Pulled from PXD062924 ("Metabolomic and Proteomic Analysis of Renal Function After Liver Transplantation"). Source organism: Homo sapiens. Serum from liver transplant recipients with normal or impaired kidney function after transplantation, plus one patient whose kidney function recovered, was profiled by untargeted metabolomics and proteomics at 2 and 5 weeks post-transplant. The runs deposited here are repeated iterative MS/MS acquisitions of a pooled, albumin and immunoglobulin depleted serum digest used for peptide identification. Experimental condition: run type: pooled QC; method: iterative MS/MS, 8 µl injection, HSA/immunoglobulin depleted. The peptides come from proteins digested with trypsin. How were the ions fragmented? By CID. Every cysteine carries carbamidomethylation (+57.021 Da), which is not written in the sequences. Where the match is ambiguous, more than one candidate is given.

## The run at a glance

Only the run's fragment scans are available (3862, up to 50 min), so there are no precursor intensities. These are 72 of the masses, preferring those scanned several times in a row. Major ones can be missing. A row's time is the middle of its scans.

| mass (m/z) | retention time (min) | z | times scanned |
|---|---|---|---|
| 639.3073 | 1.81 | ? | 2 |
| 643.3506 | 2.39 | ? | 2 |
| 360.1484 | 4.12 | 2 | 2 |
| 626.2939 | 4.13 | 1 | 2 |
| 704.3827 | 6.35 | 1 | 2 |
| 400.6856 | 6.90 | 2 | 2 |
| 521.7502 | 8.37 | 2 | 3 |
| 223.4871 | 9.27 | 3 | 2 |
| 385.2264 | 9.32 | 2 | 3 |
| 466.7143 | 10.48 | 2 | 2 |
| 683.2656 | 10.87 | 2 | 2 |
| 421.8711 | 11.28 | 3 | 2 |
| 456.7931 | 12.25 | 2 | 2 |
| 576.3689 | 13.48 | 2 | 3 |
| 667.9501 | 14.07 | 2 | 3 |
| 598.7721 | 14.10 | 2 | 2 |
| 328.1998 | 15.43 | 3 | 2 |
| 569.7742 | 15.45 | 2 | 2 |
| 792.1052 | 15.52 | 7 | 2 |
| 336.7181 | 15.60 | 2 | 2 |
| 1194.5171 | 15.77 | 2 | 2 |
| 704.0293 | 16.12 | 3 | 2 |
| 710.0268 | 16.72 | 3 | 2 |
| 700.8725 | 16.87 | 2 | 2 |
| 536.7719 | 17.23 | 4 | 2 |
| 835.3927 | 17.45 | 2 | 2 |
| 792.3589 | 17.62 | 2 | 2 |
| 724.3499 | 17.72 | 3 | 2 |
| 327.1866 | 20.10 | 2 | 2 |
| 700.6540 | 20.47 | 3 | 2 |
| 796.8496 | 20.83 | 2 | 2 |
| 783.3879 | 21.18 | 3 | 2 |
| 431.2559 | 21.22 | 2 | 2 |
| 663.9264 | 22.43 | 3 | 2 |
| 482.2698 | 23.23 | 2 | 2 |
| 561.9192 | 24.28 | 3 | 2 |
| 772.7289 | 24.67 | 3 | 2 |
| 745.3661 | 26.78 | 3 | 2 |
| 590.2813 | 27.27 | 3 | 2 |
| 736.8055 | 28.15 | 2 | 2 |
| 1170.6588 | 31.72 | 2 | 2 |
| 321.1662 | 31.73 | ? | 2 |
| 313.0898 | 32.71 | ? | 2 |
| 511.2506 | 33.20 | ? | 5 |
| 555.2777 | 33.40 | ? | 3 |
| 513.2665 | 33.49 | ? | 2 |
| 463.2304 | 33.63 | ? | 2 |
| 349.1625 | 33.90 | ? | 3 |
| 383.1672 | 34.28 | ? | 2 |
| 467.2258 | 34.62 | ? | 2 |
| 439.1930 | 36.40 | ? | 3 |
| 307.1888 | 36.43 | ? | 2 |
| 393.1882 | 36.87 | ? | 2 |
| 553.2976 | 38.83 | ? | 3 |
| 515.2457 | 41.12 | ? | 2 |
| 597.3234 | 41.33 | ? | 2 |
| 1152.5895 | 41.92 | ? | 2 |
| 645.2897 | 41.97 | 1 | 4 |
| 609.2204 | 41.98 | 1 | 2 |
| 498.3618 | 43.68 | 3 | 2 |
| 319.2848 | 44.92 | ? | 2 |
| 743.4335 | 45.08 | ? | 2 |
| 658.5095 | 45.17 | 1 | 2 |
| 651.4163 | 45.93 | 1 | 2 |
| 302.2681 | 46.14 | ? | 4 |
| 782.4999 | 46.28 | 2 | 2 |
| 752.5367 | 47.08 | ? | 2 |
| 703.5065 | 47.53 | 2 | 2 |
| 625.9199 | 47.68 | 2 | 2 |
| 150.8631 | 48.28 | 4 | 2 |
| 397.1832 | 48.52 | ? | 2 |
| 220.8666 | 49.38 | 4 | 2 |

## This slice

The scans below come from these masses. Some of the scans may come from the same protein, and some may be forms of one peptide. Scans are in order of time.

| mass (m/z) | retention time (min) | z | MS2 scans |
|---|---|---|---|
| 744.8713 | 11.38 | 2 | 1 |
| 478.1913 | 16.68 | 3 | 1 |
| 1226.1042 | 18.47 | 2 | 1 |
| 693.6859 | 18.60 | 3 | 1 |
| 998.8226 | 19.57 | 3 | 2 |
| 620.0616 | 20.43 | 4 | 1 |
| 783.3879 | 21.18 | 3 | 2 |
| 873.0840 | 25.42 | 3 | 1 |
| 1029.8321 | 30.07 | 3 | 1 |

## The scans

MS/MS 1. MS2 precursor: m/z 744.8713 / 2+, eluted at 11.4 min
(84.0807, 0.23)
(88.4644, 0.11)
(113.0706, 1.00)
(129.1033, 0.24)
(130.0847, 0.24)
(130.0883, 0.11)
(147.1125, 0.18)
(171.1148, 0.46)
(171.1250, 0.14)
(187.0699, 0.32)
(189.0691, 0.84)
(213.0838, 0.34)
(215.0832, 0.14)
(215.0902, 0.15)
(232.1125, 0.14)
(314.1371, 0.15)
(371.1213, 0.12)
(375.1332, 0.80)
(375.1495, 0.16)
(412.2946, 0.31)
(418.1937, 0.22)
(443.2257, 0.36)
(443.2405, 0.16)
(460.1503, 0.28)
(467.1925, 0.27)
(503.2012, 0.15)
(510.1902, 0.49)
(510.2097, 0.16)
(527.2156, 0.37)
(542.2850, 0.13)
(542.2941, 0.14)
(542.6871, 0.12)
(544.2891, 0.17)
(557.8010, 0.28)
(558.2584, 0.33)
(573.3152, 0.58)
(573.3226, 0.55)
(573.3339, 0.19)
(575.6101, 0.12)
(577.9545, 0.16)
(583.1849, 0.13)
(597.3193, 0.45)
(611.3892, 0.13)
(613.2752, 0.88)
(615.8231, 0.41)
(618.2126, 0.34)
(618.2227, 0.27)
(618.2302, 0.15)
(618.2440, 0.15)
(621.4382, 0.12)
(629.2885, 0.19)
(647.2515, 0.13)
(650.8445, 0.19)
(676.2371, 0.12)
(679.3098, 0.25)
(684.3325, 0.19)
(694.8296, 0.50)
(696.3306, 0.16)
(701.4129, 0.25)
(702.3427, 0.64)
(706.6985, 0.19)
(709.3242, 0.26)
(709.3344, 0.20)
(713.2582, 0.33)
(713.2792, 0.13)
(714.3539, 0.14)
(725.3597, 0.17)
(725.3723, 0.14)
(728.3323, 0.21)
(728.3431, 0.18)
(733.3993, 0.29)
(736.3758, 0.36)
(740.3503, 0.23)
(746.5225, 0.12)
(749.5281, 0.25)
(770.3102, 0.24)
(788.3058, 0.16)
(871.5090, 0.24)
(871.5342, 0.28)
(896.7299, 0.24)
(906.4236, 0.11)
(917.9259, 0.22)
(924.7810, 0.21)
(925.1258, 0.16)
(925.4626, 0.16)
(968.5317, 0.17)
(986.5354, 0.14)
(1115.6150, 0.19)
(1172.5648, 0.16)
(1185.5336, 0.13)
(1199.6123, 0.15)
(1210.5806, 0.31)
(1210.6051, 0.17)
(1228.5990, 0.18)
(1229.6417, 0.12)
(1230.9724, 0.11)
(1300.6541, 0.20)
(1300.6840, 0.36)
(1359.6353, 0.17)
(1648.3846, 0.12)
Best candidate: GMADQDGLKPTIDK, firm, 99%
Fragment matches:
immonium K-NH3: 84.0807
y1-H2O: 129.1033
y1-NH3: 130.0847
y1: 147.1125
b2: 189.0691
a3: 232.1125
b4: 375.1332
b5: 503.2012
y10++: 557.8010
y5: 573.3226
b6: 618.2227
y12++: 650.8445
y6: 701.4129
b8-H2O: 770.3102
y8: 871.5342
y9-H2O: 968.5317
y9: 986.5354
b12-NH3: 1210.5806
y11: 1229.6417
y12: 1300.6840

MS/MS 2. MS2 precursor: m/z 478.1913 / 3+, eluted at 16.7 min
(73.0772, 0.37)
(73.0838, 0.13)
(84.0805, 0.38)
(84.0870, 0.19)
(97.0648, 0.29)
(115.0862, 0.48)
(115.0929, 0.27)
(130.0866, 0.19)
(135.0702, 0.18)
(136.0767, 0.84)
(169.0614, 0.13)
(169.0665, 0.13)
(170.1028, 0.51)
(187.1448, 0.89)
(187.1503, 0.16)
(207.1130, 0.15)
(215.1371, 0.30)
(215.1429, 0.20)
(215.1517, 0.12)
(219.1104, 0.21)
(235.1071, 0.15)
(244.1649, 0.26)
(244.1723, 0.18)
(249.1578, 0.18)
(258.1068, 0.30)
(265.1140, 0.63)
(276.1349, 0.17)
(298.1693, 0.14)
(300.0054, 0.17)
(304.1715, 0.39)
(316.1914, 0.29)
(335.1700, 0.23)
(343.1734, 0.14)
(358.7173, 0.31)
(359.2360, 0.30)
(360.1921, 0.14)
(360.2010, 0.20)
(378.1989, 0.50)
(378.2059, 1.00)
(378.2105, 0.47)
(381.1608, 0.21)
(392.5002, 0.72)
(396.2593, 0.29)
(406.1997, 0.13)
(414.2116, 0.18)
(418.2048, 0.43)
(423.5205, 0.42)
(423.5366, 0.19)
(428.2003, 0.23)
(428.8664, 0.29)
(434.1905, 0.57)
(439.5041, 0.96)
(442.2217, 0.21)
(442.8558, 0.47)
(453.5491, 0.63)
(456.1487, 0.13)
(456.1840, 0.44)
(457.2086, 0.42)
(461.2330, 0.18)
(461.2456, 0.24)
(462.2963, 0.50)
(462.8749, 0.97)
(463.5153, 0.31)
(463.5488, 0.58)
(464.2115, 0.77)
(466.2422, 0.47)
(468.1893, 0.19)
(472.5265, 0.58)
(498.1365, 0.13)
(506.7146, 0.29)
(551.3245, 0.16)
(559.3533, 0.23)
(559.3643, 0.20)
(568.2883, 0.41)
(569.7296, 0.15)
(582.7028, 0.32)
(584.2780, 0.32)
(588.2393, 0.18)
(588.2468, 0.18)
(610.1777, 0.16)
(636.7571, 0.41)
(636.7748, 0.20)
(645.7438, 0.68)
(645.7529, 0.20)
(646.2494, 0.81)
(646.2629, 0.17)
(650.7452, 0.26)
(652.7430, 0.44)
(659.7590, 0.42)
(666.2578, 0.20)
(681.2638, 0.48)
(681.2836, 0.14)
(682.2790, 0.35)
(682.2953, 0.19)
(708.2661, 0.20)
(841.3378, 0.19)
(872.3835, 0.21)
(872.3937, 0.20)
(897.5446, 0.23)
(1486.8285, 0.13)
Best candidate: no confident match

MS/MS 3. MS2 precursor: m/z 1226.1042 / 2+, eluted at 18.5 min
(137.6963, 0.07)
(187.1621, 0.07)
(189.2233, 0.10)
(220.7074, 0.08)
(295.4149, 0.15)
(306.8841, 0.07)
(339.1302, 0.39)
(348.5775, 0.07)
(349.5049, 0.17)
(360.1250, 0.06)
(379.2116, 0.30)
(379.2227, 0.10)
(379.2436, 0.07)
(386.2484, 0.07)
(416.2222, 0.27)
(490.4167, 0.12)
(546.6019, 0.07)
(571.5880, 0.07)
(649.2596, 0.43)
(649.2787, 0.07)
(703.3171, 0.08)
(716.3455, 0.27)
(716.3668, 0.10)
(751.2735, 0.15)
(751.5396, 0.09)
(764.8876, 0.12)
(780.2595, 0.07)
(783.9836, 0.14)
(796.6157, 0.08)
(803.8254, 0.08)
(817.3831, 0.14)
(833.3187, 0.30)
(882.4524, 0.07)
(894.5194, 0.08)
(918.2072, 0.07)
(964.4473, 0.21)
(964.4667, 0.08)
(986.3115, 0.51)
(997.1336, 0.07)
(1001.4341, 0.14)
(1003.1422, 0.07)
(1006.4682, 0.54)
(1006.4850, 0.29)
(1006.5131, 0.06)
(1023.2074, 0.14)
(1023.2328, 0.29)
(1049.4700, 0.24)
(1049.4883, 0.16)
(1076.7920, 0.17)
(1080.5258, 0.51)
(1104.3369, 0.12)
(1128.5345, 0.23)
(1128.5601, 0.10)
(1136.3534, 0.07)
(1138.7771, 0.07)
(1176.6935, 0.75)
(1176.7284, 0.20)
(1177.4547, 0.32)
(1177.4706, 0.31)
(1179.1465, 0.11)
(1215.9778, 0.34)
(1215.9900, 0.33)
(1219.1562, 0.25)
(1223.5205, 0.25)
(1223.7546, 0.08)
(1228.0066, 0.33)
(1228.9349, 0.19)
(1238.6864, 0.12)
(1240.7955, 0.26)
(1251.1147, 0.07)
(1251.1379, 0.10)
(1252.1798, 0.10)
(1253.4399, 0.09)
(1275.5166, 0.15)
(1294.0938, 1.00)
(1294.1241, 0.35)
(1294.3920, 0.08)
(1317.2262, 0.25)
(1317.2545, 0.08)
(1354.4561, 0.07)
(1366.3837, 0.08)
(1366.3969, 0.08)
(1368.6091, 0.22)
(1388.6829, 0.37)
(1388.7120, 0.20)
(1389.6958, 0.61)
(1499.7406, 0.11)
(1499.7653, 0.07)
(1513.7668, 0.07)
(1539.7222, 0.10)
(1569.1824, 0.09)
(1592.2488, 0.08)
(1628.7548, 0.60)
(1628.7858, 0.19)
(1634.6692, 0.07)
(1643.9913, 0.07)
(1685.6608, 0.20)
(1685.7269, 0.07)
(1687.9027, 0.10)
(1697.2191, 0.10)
Best candidate: ALGISPFHEHAEVVFTANDSGPR, good, 90%
Fragment matches:
y4: 416.2222
y7: 716.3455
y8: 817.3831
y9: 964.4473
b13: 1388.6829
b13 isotope: 1389.6958
y14: 1499.7406
y15: 1628.7548

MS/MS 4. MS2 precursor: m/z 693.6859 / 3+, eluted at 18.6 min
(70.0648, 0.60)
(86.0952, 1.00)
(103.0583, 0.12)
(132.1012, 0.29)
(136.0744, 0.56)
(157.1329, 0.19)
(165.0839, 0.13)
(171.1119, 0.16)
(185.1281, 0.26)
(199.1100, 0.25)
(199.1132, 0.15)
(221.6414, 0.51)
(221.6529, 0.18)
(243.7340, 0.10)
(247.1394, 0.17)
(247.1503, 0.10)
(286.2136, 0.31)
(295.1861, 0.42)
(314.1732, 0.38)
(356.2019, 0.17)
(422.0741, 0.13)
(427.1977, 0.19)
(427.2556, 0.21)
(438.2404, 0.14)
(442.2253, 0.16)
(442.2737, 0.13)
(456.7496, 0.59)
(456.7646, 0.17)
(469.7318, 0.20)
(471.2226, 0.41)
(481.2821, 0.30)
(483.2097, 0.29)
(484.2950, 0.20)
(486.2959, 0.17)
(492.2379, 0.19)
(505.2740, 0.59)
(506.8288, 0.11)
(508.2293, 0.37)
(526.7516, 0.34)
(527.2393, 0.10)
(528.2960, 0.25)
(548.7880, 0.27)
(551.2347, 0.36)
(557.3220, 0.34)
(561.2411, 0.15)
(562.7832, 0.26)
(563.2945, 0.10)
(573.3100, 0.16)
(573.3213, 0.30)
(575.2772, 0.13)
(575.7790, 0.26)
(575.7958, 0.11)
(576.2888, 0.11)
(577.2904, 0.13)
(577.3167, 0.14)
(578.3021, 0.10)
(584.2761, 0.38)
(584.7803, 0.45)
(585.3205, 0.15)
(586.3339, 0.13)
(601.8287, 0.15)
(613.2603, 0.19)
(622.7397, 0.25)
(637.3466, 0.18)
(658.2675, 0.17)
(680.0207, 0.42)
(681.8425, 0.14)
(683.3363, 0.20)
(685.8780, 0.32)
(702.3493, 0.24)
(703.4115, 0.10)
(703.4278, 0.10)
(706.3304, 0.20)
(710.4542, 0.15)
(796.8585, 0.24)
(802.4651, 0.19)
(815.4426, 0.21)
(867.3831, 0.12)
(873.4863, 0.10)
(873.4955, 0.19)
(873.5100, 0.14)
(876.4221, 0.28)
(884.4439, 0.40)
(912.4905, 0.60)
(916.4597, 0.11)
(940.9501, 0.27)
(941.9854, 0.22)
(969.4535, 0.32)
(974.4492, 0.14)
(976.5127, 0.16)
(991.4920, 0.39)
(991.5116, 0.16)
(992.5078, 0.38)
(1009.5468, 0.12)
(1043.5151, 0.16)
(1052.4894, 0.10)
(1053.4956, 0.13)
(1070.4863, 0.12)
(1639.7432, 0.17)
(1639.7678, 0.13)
Best candidate: PTIDKPSEDSPPLEMLGPR, firm, 99%
Fragment matches:
immonium P: 70.0648
immonium L/I: 86.0952
a2: 171.1119
b2: 199.1100
y4++: 221.6414
int(KPSE): 442.2253
y4: 442.2737
y8++: 456.7496
int(PLEM): 471.2226
b9++: 492.2379
y9++: 505.2740
b10-H2O++: 526.7516
b10-NH3++: 527.2393
y10++: 548.7880
y5: 573.3213
b11-H2O++: 575.2772
b11++: 584.2761
b11++ isotope: 584.7803
y6: 702.3493
y7: 815.4426
y16++: 884.4439
y8: 912.4905
y18++: 991.4920
y9-NH3: 992.5078
y9: 1009.5468
b10-H2O: 1052.4894
b10-H2O isotope: 1053.4956
b10: 1070.4863

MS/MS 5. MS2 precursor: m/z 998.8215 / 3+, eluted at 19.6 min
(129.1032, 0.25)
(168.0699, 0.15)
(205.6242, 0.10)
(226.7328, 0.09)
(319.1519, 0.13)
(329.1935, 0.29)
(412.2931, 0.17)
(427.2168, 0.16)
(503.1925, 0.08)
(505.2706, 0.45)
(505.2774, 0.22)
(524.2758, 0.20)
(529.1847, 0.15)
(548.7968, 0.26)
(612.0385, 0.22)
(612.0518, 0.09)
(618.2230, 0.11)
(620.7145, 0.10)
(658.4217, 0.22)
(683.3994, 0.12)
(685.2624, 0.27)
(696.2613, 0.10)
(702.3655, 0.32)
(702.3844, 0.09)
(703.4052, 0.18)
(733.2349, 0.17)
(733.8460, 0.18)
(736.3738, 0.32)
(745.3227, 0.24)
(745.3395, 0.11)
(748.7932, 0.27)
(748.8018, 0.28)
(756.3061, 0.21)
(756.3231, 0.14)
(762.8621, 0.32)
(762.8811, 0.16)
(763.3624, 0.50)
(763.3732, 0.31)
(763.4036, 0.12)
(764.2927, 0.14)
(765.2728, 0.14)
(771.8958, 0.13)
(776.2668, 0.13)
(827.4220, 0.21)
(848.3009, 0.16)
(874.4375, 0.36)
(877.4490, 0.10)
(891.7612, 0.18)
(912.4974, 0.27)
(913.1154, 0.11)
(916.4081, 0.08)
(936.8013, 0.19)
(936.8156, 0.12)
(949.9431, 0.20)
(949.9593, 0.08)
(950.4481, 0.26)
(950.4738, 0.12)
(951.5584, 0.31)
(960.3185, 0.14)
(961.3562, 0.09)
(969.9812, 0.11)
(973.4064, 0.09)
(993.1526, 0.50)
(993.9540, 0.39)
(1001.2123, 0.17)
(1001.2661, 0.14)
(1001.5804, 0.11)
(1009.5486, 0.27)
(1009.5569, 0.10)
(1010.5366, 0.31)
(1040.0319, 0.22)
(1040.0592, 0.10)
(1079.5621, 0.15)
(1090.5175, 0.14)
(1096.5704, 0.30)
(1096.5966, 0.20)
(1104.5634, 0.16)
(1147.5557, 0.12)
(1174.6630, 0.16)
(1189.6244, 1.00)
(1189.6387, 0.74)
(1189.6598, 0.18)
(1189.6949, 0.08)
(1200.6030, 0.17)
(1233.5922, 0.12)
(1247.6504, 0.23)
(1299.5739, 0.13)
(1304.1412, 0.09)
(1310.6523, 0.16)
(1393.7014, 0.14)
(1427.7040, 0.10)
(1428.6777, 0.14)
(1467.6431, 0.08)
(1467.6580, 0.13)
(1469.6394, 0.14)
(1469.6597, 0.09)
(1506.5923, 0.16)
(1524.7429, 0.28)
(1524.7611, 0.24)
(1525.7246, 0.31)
Against scan 4, this peptide measures about 915.41 Da heavier. Shared peaks include that scan's y6, y8, y9, y9++ and y10++. Moved by the same mass, divided by the ion's charge: scan 4's b9++ to 949.9431 (b18++ here).
Best candidate: GMADQDGLKPTIDKPSEDSPPLEMLGPR, good, 90%
Fragment matches:
y3: 329.1935
int(PTID): 427.2168
b5: 503.1925
y9++: 505.2774
y10++: 548.7968
b6: 618.2230
y6: 702.3655
y14++: 762.8811
y8: 912.4974
b9: 916.4081
b18++: 949.9431
b18++ isotope: 950.4481
prec-NH3+++: 993.1526
y9: 1009.5486
y19++: 1040.0319
y10-NH3: 1079.5621
b21++: 1090.5175
y10: 1096.5704
y24++: 1310.6523
y13: 1427.7040
y14: 1524.7429

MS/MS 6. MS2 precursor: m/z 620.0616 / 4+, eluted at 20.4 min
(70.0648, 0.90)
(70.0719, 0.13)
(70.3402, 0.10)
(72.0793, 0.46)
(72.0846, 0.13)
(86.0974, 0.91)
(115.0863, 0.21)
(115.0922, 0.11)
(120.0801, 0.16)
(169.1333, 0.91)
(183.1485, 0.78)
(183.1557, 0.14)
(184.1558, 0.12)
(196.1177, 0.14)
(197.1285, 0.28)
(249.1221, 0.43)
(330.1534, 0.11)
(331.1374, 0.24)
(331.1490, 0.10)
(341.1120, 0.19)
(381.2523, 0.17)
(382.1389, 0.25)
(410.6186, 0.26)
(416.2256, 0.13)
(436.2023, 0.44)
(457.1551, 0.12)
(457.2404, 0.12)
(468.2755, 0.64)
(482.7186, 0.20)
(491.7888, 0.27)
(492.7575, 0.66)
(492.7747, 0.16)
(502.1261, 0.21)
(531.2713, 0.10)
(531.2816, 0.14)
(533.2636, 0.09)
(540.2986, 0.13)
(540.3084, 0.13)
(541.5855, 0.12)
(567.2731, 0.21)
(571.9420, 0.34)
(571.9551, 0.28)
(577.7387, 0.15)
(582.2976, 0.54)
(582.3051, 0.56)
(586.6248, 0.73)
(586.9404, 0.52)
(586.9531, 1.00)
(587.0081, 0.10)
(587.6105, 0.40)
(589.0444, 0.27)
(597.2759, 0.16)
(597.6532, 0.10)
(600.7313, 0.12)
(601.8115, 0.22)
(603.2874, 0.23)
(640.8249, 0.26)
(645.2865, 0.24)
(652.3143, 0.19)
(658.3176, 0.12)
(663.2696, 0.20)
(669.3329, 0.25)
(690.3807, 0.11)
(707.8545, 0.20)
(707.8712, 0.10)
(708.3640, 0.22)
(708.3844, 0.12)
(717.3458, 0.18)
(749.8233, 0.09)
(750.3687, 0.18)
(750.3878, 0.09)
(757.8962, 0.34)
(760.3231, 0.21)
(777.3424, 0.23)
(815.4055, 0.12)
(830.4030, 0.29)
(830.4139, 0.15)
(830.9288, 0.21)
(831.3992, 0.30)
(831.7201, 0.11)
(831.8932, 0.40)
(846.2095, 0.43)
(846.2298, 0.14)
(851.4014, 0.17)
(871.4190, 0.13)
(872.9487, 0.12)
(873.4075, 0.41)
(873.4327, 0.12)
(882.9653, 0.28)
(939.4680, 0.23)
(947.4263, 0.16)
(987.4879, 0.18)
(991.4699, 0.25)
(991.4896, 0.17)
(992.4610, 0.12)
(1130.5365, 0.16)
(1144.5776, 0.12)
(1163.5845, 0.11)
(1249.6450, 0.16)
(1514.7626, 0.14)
Best candidate: (+26)-ALGISPFHEHAEVVFTANDSGPR, tentative, 40%
Fragment matches:
immonium P: 70.0648
immonium V: 72.0793
immonium L/I: 86.0974
immonium F: 120.0801
a2: 183.1485
b4: 381.2523
y4: 416.2256
b5: 468.2755
y9++: 482.7186
y6: 645.2865
b12++: 658.3176
b13++: 707.8545
y14++: 750.3687
b15++: 830.9288
y9-NH3: 947.4263
y11-H2O: 1144.5776

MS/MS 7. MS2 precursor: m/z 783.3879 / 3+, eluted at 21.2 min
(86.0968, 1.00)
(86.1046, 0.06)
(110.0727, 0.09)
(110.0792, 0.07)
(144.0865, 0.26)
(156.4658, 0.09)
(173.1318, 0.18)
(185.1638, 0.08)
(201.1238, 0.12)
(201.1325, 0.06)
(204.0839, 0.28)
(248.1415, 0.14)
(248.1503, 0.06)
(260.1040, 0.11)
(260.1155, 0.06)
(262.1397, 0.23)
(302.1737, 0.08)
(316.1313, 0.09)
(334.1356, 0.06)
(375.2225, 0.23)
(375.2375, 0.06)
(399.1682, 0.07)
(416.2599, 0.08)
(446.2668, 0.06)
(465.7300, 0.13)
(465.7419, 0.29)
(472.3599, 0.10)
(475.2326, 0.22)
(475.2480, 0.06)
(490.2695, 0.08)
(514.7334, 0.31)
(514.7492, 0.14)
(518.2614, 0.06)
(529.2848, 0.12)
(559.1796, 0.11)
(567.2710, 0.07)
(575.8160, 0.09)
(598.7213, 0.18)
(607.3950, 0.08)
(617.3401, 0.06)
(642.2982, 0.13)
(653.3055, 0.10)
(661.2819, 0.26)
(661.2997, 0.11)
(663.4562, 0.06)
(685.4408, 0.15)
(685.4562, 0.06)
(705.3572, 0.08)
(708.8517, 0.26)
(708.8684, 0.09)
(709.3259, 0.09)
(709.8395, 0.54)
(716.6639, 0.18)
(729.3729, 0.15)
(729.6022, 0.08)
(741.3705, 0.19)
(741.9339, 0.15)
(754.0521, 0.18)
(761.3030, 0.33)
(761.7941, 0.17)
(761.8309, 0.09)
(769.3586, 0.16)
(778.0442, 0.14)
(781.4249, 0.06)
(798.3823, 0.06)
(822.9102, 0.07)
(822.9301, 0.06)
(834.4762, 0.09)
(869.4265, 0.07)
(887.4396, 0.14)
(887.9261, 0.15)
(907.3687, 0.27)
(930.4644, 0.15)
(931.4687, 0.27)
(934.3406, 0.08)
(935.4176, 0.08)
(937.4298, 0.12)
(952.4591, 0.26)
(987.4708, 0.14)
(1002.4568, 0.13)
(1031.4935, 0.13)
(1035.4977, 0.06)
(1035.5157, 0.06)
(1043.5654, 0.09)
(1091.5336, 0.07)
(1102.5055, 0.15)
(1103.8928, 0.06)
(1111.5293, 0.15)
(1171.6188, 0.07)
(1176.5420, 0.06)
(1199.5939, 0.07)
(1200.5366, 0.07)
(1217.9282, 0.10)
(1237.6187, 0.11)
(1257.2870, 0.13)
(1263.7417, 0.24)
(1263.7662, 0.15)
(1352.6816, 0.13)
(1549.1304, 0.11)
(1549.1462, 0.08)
Best candidate: not identified

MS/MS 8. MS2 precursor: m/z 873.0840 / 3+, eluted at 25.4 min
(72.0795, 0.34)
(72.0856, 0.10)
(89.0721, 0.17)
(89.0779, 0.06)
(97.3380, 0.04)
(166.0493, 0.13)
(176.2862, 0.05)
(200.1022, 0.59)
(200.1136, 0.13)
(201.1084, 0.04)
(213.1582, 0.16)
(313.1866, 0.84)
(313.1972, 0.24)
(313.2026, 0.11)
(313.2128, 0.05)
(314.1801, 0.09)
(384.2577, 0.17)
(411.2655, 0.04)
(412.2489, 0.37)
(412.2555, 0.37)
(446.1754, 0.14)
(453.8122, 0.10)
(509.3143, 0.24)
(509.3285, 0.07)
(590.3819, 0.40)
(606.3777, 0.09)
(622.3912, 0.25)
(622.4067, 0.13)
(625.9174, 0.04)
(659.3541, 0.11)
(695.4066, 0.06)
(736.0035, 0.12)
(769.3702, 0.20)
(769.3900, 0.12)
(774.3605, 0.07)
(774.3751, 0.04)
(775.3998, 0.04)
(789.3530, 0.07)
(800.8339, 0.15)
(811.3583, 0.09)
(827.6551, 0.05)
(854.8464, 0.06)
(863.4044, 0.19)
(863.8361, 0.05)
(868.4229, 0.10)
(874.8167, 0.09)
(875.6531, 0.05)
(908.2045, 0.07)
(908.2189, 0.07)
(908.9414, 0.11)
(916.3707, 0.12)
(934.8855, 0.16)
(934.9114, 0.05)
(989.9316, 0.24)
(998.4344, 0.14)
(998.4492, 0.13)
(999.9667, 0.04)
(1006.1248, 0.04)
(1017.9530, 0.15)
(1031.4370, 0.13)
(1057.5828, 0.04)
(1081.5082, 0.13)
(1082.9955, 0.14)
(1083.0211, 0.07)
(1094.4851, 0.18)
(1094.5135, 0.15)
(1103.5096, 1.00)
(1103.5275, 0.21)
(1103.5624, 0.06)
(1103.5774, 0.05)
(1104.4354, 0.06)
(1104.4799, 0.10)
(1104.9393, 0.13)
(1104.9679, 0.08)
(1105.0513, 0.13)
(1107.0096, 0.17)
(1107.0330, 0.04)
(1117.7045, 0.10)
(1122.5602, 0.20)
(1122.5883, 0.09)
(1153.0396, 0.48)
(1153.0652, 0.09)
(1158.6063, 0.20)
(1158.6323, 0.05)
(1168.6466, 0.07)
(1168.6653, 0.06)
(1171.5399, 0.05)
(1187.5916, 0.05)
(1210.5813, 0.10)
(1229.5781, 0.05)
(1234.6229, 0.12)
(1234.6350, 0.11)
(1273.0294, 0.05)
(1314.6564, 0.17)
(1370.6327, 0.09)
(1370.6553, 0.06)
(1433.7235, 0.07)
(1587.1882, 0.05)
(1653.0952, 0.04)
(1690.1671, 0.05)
Best candidate: unassigned

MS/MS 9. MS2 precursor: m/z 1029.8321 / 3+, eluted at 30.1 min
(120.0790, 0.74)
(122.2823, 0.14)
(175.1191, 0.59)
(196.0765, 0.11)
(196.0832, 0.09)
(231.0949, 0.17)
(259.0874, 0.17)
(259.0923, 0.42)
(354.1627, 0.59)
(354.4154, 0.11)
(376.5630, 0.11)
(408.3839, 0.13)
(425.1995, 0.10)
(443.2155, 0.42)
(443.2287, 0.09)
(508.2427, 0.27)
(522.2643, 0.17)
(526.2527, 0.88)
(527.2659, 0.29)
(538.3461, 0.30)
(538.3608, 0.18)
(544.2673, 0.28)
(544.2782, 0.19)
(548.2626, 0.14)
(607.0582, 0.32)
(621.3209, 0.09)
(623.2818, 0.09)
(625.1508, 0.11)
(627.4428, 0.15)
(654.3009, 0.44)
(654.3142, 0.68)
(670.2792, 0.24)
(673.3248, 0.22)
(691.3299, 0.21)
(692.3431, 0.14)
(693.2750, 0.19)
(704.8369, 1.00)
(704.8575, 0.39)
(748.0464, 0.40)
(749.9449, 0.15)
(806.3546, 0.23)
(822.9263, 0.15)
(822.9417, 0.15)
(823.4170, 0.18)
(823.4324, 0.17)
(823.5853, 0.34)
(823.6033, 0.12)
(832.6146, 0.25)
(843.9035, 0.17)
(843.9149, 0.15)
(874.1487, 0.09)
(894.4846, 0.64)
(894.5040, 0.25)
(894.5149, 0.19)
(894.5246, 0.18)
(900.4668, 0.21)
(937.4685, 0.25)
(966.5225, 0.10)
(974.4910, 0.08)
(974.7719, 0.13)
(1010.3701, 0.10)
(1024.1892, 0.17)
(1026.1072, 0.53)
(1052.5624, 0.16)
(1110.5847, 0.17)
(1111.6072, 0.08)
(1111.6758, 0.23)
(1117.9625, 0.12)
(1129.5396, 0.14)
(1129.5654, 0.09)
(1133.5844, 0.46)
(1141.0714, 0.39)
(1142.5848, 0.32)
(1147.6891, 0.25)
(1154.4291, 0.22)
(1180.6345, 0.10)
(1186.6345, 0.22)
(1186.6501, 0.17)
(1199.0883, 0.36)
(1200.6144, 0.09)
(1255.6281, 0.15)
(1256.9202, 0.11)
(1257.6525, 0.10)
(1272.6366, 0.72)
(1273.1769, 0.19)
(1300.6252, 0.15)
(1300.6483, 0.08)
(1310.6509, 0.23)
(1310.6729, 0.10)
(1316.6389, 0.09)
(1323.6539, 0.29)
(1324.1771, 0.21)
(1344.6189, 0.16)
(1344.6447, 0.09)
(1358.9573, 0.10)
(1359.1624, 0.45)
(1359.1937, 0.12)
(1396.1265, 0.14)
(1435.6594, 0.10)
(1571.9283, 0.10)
Best candidate: EELATFDPVDNIVFN(deam)MAAGSAPMQLHLR, speculative, 30%; else EELATFDPVDN(deam)IVFNMAAGSAPMQLHLR, speculative, 20%
Too few site-determining ions to place the modification firmly.
Fragment matches (best match):
immonium F: 120.0790
y1: 175.1191
a2: 231.0949
b2: 259.0923
b3-H2O: 354.1627
b4-H2O: 425.1995
b4: 443.2155
b5-H2O: 526.2527
y4: 538.3461
b5: 544.2673
b6-H2O: 673.3248
b6: 691.3299
b7: 806.3546
y7: 894.5040
y9: 1052.5624
y11: 1180.6345
y22++: 1199.0883
y23++: 1272.6366
a12: 1316.6389
b12: 1344.6447

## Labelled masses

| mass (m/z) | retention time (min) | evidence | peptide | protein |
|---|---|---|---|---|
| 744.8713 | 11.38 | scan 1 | GMADQDGLKPTIDK | ITIH1 |
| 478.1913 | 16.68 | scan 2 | unknown | - |
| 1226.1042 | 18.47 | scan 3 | ALGISPFHEHAEVVFTANDSGPR | TTR |
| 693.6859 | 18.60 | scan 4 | PTIDKPSEDSPPLEMLGPR | ITIH1 |
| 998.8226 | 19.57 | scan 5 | GMADQDGLKPTIDKPSEDSPPLEMLGPR | ITIH1 |
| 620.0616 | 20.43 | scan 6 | (+26)-ALGISPFHEHAEVVFTANDSGPR (only a guess) | TTR, if the peptide is right |
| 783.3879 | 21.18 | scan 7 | unknown | - |
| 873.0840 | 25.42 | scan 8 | unknown | - |
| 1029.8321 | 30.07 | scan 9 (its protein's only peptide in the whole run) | EELATFDPVDNIVFN(deam)MAAGSAPMQLHLR (only a guess) | APOM, if the peptide is right (rests on one peptide) |

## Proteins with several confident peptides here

- Scans 1, 4 and 5: 3 peptides of Inter-alpha-trypsin inhibitor heavy chain H1 (ITIH1, P19827). These scans cover residues 613-640 of its 911 residues.